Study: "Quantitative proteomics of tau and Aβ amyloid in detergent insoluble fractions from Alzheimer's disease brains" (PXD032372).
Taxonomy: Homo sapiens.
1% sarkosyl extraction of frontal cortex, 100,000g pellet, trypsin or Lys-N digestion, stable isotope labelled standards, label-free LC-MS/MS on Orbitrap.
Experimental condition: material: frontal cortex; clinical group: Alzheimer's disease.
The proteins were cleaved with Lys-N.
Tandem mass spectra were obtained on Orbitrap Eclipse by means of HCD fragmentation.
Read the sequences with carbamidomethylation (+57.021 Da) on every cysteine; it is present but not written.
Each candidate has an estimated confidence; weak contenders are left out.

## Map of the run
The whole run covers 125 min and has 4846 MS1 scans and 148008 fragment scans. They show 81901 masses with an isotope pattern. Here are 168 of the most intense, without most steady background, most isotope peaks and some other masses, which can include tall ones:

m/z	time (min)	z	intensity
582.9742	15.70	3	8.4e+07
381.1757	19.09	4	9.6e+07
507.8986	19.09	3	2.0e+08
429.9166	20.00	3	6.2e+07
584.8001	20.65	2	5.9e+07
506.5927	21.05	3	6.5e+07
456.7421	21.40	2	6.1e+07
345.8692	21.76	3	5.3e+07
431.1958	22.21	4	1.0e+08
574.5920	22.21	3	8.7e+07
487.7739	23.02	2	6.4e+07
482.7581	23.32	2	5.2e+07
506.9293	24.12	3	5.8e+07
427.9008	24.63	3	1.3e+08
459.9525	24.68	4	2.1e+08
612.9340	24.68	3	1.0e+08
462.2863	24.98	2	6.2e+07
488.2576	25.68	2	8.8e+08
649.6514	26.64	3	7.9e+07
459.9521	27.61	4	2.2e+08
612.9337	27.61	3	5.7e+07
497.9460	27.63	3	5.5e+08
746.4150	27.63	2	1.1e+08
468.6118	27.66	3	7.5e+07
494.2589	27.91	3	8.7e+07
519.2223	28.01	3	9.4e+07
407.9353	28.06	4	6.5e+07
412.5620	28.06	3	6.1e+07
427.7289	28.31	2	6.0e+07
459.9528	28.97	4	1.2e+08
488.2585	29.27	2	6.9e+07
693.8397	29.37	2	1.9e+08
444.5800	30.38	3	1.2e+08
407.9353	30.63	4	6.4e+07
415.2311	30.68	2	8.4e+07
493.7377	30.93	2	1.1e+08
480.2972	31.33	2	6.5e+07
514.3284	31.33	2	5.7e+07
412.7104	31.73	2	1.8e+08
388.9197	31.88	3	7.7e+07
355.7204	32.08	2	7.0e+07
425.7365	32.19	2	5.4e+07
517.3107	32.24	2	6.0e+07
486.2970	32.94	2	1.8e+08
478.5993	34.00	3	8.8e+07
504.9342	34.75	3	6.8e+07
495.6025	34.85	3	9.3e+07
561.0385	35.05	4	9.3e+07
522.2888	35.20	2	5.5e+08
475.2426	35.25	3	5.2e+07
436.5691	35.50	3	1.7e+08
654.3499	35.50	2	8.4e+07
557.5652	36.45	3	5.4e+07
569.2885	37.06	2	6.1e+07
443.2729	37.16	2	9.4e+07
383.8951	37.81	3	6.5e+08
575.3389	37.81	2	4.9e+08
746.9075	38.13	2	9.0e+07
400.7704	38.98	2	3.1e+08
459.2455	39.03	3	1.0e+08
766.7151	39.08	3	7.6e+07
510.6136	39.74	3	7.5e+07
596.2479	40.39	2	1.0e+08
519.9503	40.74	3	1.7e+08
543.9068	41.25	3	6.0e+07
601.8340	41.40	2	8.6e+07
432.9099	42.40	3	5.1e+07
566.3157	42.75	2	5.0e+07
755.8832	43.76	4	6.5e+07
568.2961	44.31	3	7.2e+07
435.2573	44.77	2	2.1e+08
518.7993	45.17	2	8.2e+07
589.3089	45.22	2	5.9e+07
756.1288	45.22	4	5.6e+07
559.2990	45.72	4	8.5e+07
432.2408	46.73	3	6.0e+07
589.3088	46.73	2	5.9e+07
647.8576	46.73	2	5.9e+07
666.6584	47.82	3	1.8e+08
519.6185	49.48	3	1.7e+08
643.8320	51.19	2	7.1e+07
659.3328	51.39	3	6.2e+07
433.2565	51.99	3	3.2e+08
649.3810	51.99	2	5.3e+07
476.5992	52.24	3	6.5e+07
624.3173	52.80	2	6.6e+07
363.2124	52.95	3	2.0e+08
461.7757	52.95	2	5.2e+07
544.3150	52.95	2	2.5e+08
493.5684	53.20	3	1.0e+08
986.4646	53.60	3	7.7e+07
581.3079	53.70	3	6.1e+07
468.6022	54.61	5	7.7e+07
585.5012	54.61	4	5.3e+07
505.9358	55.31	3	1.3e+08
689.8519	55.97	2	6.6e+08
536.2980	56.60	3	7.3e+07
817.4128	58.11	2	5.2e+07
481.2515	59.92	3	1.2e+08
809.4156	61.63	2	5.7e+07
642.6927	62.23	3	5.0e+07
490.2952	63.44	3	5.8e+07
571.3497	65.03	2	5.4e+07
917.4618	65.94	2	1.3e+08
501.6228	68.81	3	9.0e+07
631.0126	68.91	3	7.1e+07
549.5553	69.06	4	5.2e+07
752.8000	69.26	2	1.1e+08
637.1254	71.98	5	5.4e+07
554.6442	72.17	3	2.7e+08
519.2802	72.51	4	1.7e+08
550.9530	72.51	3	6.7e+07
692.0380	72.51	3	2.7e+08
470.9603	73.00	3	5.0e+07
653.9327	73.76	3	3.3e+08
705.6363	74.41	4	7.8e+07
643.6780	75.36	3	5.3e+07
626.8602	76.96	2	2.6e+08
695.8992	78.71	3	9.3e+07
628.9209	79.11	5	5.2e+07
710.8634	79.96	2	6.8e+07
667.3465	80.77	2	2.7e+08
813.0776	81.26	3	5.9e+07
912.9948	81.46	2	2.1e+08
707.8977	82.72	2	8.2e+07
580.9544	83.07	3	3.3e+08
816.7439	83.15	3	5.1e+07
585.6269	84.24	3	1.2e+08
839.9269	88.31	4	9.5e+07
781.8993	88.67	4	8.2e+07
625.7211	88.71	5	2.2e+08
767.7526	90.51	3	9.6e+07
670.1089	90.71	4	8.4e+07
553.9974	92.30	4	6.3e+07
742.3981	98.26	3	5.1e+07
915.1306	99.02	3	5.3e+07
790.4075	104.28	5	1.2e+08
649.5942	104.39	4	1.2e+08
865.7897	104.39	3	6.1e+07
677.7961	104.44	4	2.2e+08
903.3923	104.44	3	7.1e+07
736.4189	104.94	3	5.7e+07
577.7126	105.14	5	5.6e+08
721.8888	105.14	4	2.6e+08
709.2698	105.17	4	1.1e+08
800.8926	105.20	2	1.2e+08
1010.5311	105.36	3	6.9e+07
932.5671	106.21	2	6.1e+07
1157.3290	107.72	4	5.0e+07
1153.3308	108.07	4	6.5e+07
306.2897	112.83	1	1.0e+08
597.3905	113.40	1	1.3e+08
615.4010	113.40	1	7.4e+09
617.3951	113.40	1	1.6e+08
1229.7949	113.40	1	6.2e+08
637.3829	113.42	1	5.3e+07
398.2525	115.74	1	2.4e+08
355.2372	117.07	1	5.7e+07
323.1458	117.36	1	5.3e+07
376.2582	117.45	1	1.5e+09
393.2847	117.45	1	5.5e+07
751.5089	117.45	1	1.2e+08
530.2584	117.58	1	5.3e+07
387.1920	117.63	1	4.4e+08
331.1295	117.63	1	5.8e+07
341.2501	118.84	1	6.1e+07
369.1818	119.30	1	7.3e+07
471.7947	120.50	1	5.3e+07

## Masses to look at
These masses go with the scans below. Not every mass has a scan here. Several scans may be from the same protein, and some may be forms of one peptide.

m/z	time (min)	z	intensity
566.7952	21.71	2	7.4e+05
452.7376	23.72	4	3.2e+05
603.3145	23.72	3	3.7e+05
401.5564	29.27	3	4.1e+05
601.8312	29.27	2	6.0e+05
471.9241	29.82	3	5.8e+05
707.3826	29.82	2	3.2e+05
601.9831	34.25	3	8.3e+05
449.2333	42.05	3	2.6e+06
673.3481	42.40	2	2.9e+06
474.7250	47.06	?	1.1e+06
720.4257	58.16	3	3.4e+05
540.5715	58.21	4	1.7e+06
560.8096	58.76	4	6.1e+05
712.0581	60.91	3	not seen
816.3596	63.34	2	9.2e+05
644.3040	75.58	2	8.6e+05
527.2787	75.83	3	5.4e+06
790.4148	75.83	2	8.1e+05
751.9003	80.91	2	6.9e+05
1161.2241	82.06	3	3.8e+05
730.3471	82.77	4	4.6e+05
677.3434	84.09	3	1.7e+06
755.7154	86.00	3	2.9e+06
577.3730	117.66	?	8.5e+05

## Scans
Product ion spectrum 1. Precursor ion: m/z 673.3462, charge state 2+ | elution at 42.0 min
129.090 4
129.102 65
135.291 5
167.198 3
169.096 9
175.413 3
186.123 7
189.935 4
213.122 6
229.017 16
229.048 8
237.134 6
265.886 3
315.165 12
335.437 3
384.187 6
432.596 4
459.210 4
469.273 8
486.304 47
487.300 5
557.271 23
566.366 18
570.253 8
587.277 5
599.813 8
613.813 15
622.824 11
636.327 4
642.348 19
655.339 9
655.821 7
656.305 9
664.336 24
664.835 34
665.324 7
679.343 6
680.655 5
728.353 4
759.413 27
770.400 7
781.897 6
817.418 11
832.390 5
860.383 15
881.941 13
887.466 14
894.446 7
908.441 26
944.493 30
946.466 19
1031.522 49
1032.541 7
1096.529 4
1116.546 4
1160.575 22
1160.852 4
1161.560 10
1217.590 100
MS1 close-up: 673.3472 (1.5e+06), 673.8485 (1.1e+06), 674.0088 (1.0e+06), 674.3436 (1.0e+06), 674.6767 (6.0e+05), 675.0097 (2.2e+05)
Ions assigned:
486.304 → y4
759.413 → y6 +SW
887.466 → y7 +Q
944.493 → y8 +G
1031.522 → y9 +S
1160.575 → y10 +E
1217.590 → y11 +G
186.123 → b2 +KG
315.165 → b3 +E
587.277 → b6 +SGQ
860.383 → b8 +SW
557.271 → b10²⁺ +PR
613.813 → b11²⁺ +L
469.273 → y4-NH3
169.096 → b2-NH3
384.187 → b4-H2O
570.253 → b6-NH3
656.305 → b7-H2O
1096.529 → b10-NH3
832.390 → a8
664.336 → parent-H2O²⁺
664.835 → parent-NH3²⁺
Assignment: KGESGQSWPRLT (confidence 99%)
From: Prostaglandin E synthase 3 (PTGES3, Q15185)

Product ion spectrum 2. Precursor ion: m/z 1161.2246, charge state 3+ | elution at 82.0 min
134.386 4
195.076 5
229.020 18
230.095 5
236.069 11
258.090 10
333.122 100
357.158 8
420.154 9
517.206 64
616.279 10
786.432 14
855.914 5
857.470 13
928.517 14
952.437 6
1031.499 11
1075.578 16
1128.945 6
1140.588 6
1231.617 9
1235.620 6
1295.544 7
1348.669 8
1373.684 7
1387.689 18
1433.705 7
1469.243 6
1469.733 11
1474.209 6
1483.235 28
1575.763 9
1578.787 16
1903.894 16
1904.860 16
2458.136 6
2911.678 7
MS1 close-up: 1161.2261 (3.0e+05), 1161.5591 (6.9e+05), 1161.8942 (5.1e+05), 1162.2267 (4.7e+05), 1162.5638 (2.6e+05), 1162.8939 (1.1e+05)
Ions assigned:
236.069 → y2 +CG
333.122 → y3 +P
420.154 → y4 +S
517.206 → y5 +P
616.279 → y6 +V
1031.499 → y10
1231.617 → y12 +SI
1373.684 → y14 +AA
1575.763 → y16 +SD
1903.894 → y20
952.437 → y20²⁺
786.432 → b8
857.470 → b9 +A
928.517 → b10 +A
1075.578 → b11 +F
1235.620 → b12 +C
1348.669 → b13 +L
1578.787 → b15 +TE
1433.705 → b29²⁺
1483.235 → b30²⁺ +V
1474.209 → b30-H2O²⁺
230.095 → int(PC-CO)
258.090 → int(PC)
Assignment: KLASGETVAAFCLTEPSSGSDAASIRTSAVPSPCG (confidence 90%)
From: Very long-chain specific acyl-CoA dehydrogenase, mitochondrial (ACADVL, P49748)

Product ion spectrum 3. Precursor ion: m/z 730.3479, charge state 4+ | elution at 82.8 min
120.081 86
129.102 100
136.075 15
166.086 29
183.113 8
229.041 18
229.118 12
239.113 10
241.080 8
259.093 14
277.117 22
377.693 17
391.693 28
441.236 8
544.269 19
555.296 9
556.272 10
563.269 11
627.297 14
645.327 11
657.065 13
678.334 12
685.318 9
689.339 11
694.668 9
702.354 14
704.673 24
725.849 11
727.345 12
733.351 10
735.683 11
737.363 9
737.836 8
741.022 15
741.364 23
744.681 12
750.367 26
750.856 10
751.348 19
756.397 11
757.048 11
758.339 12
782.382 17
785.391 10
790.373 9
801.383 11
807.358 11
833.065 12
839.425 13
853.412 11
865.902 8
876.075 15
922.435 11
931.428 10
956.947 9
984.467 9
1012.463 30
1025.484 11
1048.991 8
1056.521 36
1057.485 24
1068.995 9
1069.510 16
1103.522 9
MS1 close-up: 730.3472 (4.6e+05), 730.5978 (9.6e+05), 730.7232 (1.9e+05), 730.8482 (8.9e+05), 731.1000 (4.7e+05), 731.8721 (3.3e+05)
Ions assigned:
166.086 → y1 +F
807.358 → y6
702.354 → y11²⁺
1012.463 → y17²⁺
1068.995 → y18²⁺ +L
544.269 → b6
645.327 → b7 +T
782.382 → b8 +H
391.693 → b8²⁺
627.297 → b13²⁺
758.339 → b15²⁺ +FD
1056.521 → b20²⁺
704.673 → b20³⁺
750.367 → b21³⁺ +H
277.117 → y2-H2O
750.856 → y12-H2O²⁺
751.348 → y12-NH3²⁺
183.113 → b2-NH3
725.849 → parent-H2O⁴⁺
229.118 → int(VE)
239.113 → int(TH)
241.080 → int(EE-H2O)
259.093 → int(EE)
120.081 → F immonium
Assignment: KATAGDTHLGGEDFDNRLVNHFVEEF (confidence 90%)
From: Heat shock 70 kDa protein 1A (HSPA1A, P0DMV8)

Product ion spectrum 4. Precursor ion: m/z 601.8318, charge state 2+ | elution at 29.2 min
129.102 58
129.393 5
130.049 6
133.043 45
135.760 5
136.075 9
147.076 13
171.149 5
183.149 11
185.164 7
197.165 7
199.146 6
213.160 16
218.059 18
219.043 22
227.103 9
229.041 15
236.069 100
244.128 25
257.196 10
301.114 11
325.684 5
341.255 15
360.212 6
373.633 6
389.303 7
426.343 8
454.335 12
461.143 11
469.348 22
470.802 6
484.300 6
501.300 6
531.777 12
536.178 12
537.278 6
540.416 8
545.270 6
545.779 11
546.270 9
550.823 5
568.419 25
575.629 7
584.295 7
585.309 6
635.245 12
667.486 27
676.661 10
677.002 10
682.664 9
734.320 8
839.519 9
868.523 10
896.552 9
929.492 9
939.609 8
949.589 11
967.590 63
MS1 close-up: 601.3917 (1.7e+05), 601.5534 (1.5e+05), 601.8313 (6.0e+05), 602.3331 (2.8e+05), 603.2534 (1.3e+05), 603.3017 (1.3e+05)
Ions assigned:
236.069 → y2 +CG
536.178 → y6
635.245 → y7 +V
734.320 → y8 +V
257.196 → b2 +KK
469.348 → b4 +LV
568.419 → b5 +V
667.486 → b6 +V
896.552 → b9 +GDG
967.590 → b10 +A
484.300 → b10²⁺
218.059 → y2-H2O
461.143 → y5-H2O
949.589 → b10-H2O
301.114 → int(GDGA)
341.255 → int(KLV)
133.043 → C(cam) immonium
Assignment: KKLVVVGDGACG (confidence 99%)
From: Rho-related GTP-binding protein RhoB (RHOB, P62745)

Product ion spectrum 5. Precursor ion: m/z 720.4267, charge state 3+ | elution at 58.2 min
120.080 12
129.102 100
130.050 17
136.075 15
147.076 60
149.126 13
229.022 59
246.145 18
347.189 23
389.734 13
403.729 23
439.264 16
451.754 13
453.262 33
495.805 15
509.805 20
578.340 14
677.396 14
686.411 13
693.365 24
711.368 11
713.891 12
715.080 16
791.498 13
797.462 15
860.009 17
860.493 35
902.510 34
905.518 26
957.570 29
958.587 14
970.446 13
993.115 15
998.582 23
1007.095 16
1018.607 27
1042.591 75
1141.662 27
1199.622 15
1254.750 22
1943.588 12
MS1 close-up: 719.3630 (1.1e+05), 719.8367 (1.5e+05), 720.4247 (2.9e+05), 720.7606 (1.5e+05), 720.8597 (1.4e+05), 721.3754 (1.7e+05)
Ions assigned:
147.076 → y1 +Q
246.145 → y2 +V
1042.591 → y10
1141.662 → y11 +V
1254.750 → y12 +L
860.009 → y16²⁺
578.340 → b5
693.365 → b6 +D
347.189 → b6²⁺
403.729 → b7²⁺ +L
905.518 → b8 +V
453.262 → b8²⁺
1018.607 → b9 +L
509.805 → b9²⁺
957.570 → b18²⁺
1007.095 → b19²⁺ +V
130.050 → y1-NH3
998.582 → b19-NH3²⁺
Assignment: KAQIHDLVLVGGSTRIPKVQ (confidence 90%)
From: Heat shock 70 kDa protein 1A (HSPA1A, P0DMV8)

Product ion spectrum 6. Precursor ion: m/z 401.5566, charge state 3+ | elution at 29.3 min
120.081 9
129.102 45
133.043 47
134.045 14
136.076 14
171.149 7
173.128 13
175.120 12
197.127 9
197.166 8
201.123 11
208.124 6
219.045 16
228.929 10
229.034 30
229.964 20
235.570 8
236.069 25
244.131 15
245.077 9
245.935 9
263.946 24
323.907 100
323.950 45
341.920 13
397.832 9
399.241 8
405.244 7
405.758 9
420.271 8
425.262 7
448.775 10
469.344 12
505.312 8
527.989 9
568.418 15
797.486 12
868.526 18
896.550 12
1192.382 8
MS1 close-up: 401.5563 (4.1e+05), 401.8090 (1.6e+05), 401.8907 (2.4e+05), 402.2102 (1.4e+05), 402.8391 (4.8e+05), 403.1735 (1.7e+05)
The same neutral mass as scan 4, in a different charge state and at about the same time. Recurring here: that scan's b4, b5, b9 and y2.
Ions assigned:
236.069 → y2 +CG
129.102 → b2²⁺ +KK
469.344 → b4 +LV
568.418 → b5 +V
420.271 → b8²⁺ +VGD
896.550 → b9 +G
448.775 → b9²⁺
133.043 → C(cam) immonium
Assignment: KKLVVVGDGACG (confidence 99%)
From: Rho-related GTP-binding protein RhoB (RHOB, P62745)

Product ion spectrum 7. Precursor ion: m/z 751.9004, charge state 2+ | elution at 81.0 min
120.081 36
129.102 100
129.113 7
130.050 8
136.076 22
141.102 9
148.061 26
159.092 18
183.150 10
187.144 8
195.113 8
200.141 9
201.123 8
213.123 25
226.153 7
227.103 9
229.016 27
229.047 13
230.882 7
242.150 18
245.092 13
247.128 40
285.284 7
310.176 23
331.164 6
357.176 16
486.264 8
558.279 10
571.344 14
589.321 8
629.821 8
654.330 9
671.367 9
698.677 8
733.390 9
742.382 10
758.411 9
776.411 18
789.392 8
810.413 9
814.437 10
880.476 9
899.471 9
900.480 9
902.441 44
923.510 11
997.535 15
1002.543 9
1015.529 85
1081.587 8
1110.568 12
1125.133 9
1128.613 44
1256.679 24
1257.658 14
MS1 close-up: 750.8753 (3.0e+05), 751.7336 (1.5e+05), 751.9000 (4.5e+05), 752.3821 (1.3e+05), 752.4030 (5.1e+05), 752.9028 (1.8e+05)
Ions assigned:
148.061 → y1 +E
247.128 → y2 +V
571.344 → b5
902.441 → b8 +SED
1015.529 → b9 +L
1128.613 → b10 +L
1256.679 → b11 +Q
130.050 → y1-H2O
357.176 → y3-H2O
213.123 → b2-NH3
Assignment: KTEVLSEDLLQVE (confidence 99%)
From: Rho GTPase-activating protein 44 (ARHGAP44, Q17R89)

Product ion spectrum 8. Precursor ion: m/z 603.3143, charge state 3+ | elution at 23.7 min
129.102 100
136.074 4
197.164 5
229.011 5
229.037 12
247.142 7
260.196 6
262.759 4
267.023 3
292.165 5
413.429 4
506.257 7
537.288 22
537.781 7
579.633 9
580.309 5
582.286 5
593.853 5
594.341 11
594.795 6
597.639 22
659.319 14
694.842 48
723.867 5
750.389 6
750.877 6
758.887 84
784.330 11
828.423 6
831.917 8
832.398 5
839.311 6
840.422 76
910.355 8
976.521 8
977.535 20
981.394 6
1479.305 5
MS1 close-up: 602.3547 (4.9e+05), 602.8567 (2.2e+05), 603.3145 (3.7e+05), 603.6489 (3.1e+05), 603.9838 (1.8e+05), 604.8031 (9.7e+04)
Ions assigned:
537.288 → y9²⁺
594.795 → y10²⁺ +D
659.319 → y11²⁺ +E
694.842 → y12²⁺ +A
758.887 → y13²⁺ +K
506.257 → y13³⁺
840.422 → y14²⁺ +Y
292.165 → b2 +KY
828.423 → y7-NH3
831.917 → y14-NH3²⁺
597.639 → parent-NH3³⁺
136.074 → Y immonium
Assignment: KYKAEDEVQRERVSA (confidence 90%)
From: Heat shock 70 kDa protein 1A (HSPA1A, P0DMV8)

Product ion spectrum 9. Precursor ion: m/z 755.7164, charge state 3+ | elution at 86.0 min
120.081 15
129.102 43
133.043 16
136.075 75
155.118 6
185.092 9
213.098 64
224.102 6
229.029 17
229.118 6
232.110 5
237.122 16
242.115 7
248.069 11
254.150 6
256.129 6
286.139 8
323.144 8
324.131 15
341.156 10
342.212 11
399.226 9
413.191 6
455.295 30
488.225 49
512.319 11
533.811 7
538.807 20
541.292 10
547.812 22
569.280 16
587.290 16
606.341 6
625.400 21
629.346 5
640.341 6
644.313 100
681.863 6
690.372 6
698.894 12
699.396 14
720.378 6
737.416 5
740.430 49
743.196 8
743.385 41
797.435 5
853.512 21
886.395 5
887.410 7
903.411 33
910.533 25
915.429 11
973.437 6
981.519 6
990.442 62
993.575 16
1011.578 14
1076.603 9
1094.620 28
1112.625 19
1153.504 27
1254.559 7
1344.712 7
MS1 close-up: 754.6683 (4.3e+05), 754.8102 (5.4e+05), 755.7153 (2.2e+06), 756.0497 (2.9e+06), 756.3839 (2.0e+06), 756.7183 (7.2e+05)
Ions assigned:
213.098 → y2 +HG
341.156 → y3 +Q
488.225 → y4 +F
587.290 → y5 +V
644.313 → y6 +G
743.385 → y7 +V
903.411 → y8 +C
990.442 → y9 +S
1153.504 → y10 +Y
1254.559 → y11 +T
342.212 → b4
455.295 → b5 +I
512.319 → b6 +G
625.400 → b7 +I
740.430 → b8 +D
853.512 → b9 +L
910.533 → b10 +G
1011.578 → b11 +T
1112.625 → b12 +T
681.863 → b14²⁺ +YS
323.144 → y3-H2O
324.131 → y3-NH3
254.150 → b3-NH3
993.575 → b11-H2O
1094.620 → b12-H2O
547.812 → b12-H2O²⁺
629.346 → b13-H2O²⁺
1344.712 → b14-H2O
229.118 → int(ID)
248.069 → int(SC)
286.139 → int(GID)
399.226 → int(IGID)
413.191 → int(FQH)
120.081 → F immonium
133.043 → C(cam) immonium
136.075 → Y immonium
Assignment: KAAAIGIDLGTTYSCVGVFQHG (confidence 99%)
From: Heat shock 70 kDa protein 1A (HSPA1A, P0DMV8)

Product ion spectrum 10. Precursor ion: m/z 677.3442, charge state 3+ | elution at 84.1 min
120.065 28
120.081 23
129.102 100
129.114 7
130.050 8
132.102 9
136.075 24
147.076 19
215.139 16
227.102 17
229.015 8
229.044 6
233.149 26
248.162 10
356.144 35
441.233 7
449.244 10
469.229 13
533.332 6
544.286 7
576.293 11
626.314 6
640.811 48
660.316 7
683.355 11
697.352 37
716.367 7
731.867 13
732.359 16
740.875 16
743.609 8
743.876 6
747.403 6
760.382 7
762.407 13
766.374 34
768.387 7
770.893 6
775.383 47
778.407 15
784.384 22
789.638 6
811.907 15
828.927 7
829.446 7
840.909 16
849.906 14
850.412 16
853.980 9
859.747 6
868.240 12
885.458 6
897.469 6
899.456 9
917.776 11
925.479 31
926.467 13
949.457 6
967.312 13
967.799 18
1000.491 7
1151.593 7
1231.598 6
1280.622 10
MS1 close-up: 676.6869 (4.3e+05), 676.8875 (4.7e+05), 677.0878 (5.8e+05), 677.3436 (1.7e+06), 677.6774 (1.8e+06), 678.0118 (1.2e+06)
Ions assigned:
120.065 → y1 +T
233.149 → y2 +L
762.407 → b7
925.479 → b8 +Y
576.293 → b10²⁺ +PE
1280.622 → b11 +E
640.811 → b11²⁺
697.352 → b12²⁺ +I
740.875 → b13²⁺ +S
784.384 → b14²⁺ +S
849.906 → b15²⁺ +M
215.139 → y2-H2O
731.867 → b13-H2O²⁺
732.359 → b13-NH3²⁺
775.383 → b14-H2O²⁺
840.909 → b15-H2O²⁺
227.102 → int(PE)
356.144 → int(PEE)
469.229 → int(PEEI)
120.081 → F immonium
136.075 → Y immonium
850.412 → b15²⁺+i
Assignment: KGETKAFYPEEISSMVLT (confidence 99%)
From: Heat shock 70 kDa protein 1A (HSPA1A, P0DMV8)

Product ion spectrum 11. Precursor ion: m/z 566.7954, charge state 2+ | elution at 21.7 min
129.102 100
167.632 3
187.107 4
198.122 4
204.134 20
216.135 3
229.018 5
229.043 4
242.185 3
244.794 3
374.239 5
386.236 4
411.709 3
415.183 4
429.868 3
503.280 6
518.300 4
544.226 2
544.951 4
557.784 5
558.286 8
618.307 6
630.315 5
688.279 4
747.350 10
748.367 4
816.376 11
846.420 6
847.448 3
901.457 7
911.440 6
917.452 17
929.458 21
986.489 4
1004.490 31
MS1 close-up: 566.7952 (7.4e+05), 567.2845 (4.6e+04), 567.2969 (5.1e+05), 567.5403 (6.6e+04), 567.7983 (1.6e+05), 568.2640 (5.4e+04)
Ions assigned:
204.134 → y2 +KG
374.239 → y4 +GL
503.280 → y5 +E
618.307 → y6 +D
747.350 → y7 +E
846.420 → y8 +V
917.452 → y9 +A
1004.490 → y10 +S
216.135 → b2 +KS
386.236 → b4 +AV
630.315 → b6 +ED
816.376 → b8 +EG
929.458 → b9 +L
187.107 → y2-NH3
986.489 → y10-H2O
198.122 → b2-H2O
911.440 → b9-H2O
901.457 → a9
557.784 → parent-H2O²⁺
558.286 → parent-NH3²⁺
242.185 → int(LK)
415.183 → int(AVED)
Assignment: KSAVEDEGLKG (confidence 99%)
From: Heat shock 70 kDa protein 1A (HSPA1A, P0DMV8)

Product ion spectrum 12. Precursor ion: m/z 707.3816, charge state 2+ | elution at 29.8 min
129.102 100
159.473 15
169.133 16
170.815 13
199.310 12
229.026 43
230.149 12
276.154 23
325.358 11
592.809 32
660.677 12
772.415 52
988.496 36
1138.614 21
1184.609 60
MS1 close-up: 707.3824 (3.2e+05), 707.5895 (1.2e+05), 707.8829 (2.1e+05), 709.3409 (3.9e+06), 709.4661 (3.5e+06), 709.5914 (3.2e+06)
Ions assigned:
276.154 → y2 +KE
772.415 → y8
988.496 → y10 +TD
1184.609 → y12 +PV
592.809 → y12²⁺
230.149 → b2 +KT
1138.614 → b12
Assignment: KTPVTDPATGAVKE (confidence 90%)
From: Very long-chain specific acyl-CoA dehydrogenase, mitochondrial (ACADVL, P49748)

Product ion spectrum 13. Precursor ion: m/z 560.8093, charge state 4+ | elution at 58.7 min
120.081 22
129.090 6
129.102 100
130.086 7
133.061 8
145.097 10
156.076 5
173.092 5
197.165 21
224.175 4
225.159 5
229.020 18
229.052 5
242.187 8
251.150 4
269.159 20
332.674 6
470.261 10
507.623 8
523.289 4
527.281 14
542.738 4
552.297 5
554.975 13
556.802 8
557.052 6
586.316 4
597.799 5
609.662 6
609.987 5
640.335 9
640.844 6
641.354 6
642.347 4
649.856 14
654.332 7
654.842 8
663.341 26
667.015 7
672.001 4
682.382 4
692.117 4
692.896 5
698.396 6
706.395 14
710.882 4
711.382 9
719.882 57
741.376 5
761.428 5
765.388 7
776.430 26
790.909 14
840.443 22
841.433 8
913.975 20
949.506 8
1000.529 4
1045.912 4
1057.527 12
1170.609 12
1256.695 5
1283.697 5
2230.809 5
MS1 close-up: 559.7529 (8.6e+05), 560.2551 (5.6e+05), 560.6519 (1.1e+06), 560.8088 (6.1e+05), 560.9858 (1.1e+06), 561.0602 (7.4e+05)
Ions assigned:
470.261 → y4
527.281 → y5 +G
332.674 → y6²⁺ +H
765.388 → y7 +T
741.376 → y14²⁺
790.909 → y15²⁺ +V
840.443 → y16²⁺ +V
913.975 → y17²⁺ +F
609.662 → y17³⁺
949.506 → y18²⁺ +A
667.015 → y19³⁺ +T
242.187 → b2 +KI
129.102 → y1-H2O
130.086 → y1-NH3
224.175 → b2-H2O
225.159 → b2-NH3
120.081 → F immonium
Assignment: KITAFVVERGFGGITHGPPEK (confidence 99%)
From: Very long-chain specific acyl-CoA dehydrogenase, mitochondrial (ACADVL, P49748)

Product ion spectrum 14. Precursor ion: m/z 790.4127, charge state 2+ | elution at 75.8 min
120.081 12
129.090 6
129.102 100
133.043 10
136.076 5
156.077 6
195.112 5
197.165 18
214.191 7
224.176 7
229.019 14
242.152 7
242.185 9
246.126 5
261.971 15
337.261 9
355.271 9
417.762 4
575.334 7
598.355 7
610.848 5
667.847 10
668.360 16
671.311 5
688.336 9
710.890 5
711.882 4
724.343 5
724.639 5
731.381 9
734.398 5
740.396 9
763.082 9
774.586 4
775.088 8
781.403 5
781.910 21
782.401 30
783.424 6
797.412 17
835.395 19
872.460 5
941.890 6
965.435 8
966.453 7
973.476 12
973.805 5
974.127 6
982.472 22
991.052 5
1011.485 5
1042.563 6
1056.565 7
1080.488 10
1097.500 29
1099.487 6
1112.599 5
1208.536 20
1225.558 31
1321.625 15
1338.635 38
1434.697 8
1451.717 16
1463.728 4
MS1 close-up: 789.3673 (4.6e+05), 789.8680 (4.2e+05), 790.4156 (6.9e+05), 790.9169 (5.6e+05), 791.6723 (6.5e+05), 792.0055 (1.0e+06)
Ions assigned:
688.336 → y6
835.395 → y7 +F
982.472 → y8 +F
1097.500 → y9 +D
1225.558 → y10 +Q
1338.635 → y11 +L
1451.717 → y12 +L
242.185 → b2 +KL
355.271 → b3 +L
598.355 → b5 +QD
667.847 → b11²⁺
671.311 → y6-NH3
965.435 → y8-NH3
1080.488 → y9-NH3
1208.536 → y10-NH3
1321.625 → y11-NH3
1434.697 → y12-NH3
224.176 → b2-H2O
337.261 → b3-H2O
214.191 → a2
781.403 → parent-H2O²⁺
781.910 → parent-NH3²⁺
120.081 → F immonium
Assignment: KLLQDFFNGRDLN (confidence 99%)
From: Heat shock 70 kDa protein 1A (HSPA1A, P0DMV8)

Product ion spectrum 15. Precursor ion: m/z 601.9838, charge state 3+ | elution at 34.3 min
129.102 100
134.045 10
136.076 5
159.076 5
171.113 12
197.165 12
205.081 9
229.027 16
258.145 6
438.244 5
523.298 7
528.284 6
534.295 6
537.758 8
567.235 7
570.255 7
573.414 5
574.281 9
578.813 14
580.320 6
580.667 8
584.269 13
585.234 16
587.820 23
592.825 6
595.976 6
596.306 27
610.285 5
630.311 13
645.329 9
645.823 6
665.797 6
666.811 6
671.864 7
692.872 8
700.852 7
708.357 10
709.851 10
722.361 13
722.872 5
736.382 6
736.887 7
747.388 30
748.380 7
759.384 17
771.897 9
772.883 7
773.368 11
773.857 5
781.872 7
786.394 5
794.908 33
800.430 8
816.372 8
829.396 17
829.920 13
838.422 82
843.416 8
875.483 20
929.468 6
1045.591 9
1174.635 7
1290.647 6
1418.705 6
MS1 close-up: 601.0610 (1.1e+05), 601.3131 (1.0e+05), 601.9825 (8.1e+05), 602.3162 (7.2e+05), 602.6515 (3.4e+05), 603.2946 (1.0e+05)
Relative to scan 11, this peptide measures about 671.35 Da heavier. Shared peaks include that scan's b6, b8 and b9. Shifted by that mass: that scan's y2 to 875.483 (y8 here), y4 to 1045.591 (y10 here), y5 to 1174.635 (y11 here), y7 to 1418.705 (y13 here).
Ions assigned:
134.045 → y1 +D
205.081 → y2 +A
747.388 → y7
875.483 → y8 +K
438.244 → y8²⁺
1045.591 → y10 +GL
523.298 → y10²⁺
1174.635 → y11 +E
587.820 → y11²⁺
645.329 → y12²⁺ +D
1418.705 → y13 +E
709.851 → y13²⁺
759.384 → y14²⁺ +V
794.908 → y15²⁺ +A
838.422 → y16²⁺ +S
258.145 → b5²⁺
630.311 → b6 +D
816.372 → b8 +EG
929.468 → b9 +L
800.430 → b15²⁺
578.813 → y11-H2O²⁺
700.852 → y13-H2O²⁺
786.394 → y15-NH3²⁺
595.976 → parent-H2O³⁺
596.306 → parent-NH3³⁺
159.076 → int(SA)
171.113 → int(AV)
Assignment: KSAVEDEGLKGK(+28.03)ISEAD (confidence 80%); another sequence or form (confidence 20%)
From: Heat shock 70 kDa protein 1A (HSPA1A, P0DMV8), if the peptide is right

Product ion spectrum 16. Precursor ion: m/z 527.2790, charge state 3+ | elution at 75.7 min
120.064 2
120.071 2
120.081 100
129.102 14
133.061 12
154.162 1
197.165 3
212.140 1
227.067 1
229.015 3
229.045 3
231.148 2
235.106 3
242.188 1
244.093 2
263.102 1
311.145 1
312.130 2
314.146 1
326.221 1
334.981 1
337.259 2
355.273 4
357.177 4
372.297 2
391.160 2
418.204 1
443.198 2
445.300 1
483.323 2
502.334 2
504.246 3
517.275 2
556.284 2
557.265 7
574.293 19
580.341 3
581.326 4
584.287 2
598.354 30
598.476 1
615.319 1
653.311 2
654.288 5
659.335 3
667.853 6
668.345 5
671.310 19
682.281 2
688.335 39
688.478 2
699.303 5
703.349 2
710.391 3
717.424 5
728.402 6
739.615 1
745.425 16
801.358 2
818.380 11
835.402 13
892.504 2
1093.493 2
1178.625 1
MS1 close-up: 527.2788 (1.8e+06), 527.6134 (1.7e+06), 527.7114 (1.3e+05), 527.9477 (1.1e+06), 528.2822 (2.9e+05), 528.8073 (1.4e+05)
The same neutral mass as scan 14, in a different charge state and at about the same time. Shared peaks include that scan's b2, b3, b5, b11²⁺, y6 and y7.
Ions assigned:
133.061 → y1 +N
517.275 → y4 +RDL
574.293 → y5 +G
688.335 → y6 +N
835.402 → y7 +F
418.204 → y7²⁺
242.188 → b2 +KL
355.273 → b3 +L
483.323 → b4 +Q
598.354 → b5 +D
745.425 → b6 +F
892.504 → b7 +F
667.853 → b11²⁺
556.284 → y5-H2O
557.265 → y5-NH3
671.310 → y6-NH3
818.380 → y7-NH3
337.259 → b3-H2O
580.341 → b5-H2O
581.326 → b5-NH3
728.402 → b6-NH3
659.335 → b11-NH3²⁺
717.424 → a6
235.106 → int(DF-CO)
244.093 → int(QD)
263.102 → int(DF)
357.177 → int(LQD)
391.160 → int(QDF)
443.198 → int(NGRD)
504.246 → int(LQDF)
120.081 → F immonium
Assignment: KLLQDFFNGRDLN (confidence 99%)
From: Heat shock 70 kDa protein 1A (HSPA1A, P0DMV8)

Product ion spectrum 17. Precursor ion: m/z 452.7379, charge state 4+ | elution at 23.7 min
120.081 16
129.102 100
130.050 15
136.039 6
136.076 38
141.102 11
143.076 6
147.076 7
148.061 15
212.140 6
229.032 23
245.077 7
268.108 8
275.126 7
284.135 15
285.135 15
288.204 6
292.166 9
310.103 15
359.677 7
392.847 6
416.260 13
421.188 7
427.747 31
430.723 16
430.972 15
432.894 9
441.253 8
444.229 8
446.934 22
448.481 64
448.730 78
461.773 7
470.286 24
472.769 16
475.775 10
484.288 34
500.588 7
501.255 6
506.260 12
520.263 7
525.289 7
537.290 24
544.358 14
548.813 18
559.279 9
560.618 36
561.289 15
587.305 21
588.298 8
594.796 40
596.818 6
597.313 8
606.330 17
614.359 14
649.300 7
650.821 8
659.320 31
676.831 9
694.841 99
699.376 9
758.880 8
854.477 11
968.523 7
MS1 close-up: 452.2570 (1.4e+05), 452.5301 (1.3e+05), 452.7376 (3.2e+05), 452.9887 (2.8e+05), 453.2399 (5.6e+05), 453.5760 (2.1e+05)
The same neutral mass as scan 8, at another charge and at about the same time. Recurring here: scan 8's b2, y9²⁺, y10²⁺, y11²⁺, y12²⁺, y13²⁺ and y13³⁺.
Ions assigned:
561.289 → y5
472.769 → y8²⁺ +VQR
537.290 → y9²⁺ +E
594.796 → y10²⁺ +D
659.320 → y11²⁺ +E
694.841 → y12²⁺ +A
758.880 → y13²⁺ +K
506.260 → y13³⁺
560.618 → y14³⁺ +Y
292.166 → b2 +KY
699.376 → y6-H2O
650.821 → y11-NH3²⁺
359.677 → b6-NH3²⁺
448.481 → parent-NH3⁴⁺
136.076 → Y immonium
448.730 → parent-NH3⁴⁺+i
Assignment: KYKAEDEVQRERVSA (confidence 99%)
From: Heat shock 70 kDa protein 1A (HSPA1A, P0DMV8)

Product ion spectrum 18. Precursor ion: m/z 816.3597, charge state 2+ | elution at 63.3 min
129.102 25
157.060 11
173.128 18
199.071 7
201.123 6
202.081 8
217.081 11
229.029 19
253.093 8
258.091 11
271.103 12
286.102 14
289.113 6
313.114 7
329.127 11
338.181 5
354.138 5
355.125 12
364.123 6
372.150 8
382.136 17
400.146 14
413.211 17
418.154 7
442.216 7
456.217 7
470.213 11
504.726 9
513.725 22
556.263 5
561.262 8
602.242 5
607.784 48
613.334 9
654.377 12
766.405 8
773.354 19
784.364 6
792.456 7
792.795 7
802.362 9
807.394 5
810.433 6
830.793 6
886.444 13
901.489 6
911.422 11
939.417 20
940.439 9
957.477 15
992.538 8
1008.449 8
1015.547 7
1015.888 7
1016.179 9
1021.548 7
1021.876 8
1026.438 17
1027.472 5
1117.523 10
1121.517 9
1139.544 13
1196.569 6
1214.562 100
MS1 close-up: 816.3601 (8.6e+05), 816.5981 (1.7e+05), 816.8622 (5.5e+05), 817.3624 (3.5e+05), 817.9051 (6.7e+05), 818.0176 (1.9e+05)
Ions assigned: none made
Assignment: unidentified

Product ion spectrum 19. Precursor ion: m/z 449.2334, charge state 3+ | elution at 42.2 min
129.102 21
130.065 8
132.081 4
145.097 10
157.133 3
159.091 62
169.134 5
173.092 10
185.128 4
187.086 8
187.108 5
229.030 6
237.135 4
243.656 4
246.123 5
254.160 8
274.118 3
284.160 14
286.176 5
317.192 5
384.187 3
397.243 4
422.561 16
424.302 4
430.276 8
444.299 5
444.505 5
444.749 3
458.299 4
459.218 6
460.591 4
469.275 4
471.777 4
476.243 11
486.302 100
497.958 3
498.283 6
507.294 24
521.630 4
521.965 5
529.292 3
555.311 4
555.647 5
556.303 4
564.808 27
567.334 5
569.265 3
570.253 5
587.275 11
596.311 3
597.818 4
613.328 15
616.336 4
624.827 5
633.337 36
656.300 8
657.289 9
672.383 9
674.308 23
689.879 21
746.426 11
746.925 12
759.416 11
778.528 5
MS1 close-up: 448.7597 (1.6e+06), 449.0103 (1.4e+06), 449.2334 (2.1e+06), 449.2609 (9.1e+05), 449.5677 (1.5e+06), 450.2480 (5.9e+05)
Same neutral mass as scan 1, in a different charge state and at about the same time. Recurring here: that scan's b6, y4 and y6.
Ions assigned:
486.302 → y4
243.656 → y4²⁺
672.383 → y5 +W
759.416 → y6 +S
459.218 → b5
587.275 → b6 +Q
674.308 → b7 +S
469.275 → y4-NH3
384.187 → b4-H2O
569.265 → b6-H2O
570.253 → b6-NH3
656.300 → b7-H2O
657.289 → b7-NH3
159.091 → W immonium
Assignment: KGESGQSWPRLT (confidence 90%)
From: Prostaglandin E synthase 3 (PTGES3, Q15185)
Probable co-eluting peptide: KVRLPALHIAAR (3+), giving y3 317.192, y4 430.276, y5 567.334, b7 778.528

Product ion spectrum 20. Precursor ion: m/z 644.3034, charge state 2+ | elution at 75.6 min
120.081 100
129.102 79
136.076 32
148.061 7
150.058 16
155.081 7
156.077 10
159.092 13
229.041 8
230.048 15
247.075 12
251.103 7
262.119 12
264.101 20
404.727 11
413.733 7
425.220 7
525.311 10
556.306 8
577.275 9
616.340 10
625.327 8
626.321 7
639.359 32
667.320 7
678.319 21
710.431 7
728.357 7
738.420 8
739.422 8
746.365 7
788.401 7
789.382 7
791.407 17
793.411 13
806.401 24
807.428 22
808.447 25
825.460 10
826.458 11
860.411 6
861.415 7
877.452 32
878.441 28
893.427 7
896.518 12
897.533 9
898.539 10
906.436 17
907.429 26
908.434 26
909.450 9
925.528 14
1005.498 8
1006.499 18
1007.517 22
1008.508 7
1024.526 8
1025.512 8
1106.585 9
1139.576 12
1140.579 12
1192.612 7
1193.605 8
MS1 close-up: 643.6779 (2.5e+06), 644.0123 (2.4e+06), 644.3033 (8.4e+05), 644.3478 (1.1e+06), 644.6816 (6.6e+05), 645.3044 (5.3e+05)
Ions assigned:
150.058 → y1 +M
264.101 → y2 +N
556.306 → b5
806.401 → b7 +SY
877.452 → b8 +A
1024.526 → b9 +F
247.075 → y2-NH3
625.327 → b6-H2O
626.321 → b6-NH3
788.401 → b7-H2O
789.382 → b7-NH3
860.411 → b8-NH3
1006.499 → b9-H2O
120.081 → F immonium
136.076 → Y immonium
861.415 → b8-NH3+i
Assignment: KNALESYAFNM (confidence 99%)
From: Heat shock 70 kDa protein 1A (HSPA1A, P0DMV8) (or a close relative)

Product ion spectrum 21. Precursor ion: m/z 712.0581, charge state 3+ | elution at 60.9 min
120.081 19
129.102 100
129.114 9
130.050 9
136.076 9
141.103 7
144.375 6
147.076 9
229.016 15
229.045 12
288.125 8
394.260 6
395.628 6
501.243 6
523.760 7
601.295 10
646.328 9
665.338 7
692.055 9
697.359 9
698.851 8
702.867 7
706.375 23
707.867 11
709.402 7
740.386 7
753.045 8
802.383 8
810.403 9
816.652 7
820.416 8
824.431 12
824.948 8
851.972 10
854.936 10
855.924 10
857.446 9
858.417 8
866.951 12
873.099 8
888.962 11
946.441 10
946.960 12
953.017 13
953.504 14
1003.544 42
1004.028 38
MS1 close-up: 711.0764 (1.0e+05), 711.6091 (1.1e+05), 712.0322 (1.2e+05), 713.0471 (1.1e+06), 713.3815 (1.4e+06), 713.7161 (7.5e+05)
Ions assigned:
147.076 → y1 +Q
824.431 → y15²⁺
888.962 → y16²⁺ +E
953.017 → y17²⁺ +K
1003.544 → y18²⁺ +T
702.867 → b12²⁺
130.050 → y1-NH3
706.375 → parent-NH3³⁺
120.081 → F immonium
129.114 → R immonium
Assignment: KTKEGVREVFETATRAALQ (confidence 90%)
From: Rho-related GTP-binding protein RhoB (RHOB, P62745)

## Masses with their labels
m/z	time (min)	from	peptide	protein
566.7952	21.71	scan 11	KSAVEDEGLKG	HSPA1A
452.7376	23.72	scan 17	KYKAEDEVQRERVSA	HSPA1A
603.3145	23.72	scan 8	KYKAEDEVQRERVSA	HSPA1A
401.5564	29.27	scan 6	KKLVVVGDGACG	RHOB
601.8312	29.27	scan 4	KKLVVVGDGACG	RHOB
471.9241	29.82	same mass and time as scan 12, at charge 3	KTPVTDPATGAVKE	ACADVL
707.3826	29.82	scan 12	KTPVTDPATGAVKE	ACADVL
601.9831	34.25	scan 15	KSAVEDEGLKGK(+28.03)ISEAD (uncertain)	HSPA1A, if the peptide is right
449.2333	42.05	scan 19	KGESGQSWPRLT	PTGES3
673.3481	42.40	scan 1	KGESGQSWPRLT	PTGES3
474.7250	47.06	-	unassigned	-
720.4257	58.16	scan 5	KAQIHDLVLVGGSTRIPKVQ	HSPA1A
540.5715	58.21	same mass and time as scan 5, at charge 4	KAQIHDLVLVGGSTRIPKVQ	HSPA1A
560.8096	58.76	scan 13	KITAFVVERGFGGITHGPPEK	ACADVL
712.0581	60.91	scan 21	KTKEGVREVFETATRAALQ	RHOB
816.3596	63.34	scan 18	unassigned	-
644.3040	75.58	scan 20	KNALESYAFNM	HSPA1A (or a close relative)
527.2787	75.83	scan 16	KLLQDFFNGRDLN	HSPA1A
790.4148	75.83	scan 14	KLLQDFFNGRDLN	HSPA1A
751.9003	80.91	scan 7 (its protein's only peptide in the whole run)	KTEVLSEDLLQVE	ARHGAP44 (rests on one peptide)
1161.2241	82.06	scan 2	KLASGETVAAFCLTEPSSGSDAASIRTSAVPSPCG	ACADVL
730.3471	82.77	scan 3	KATAGDTHLGGEDFDNRLVNHFVEEF	HSPA1A
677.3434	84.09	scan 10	KGETKAFYPEEISSMVLT	HSPA1A
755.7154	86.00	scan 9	KAAAIGIDLGTTYSCVGVFQHG	HSPA1A
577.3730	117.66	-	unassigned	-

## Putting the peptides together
- Scans 2, 12 and 13: 3 peptides of Very long-chain specific acyl-CoA dehydrogenase, mitochondrial (ACADVL, P49748). These scans cover residues 204-238 and 264-298 of its 655 residues.
- Scans 3, 5, 8, 9, 10, 11, 14, 16, 17 and 20: 8 peptides of Heat shock 70 kDa protein 1A (HSPA1A, P0DMV8). These scans cover residues 3-24, 108-125, 220-245, 328-360 and 524-560 of its 641 residues. 1 of the peptides could also come from a close relative. Scan 15 may belong here too.
- Scans 4, 6 and 21: 2 peptides of Rho-related GTP-binding protein RhoB (RHOB, P62745). These scans cover residues 6-17 and 162-180 of its 196 residues.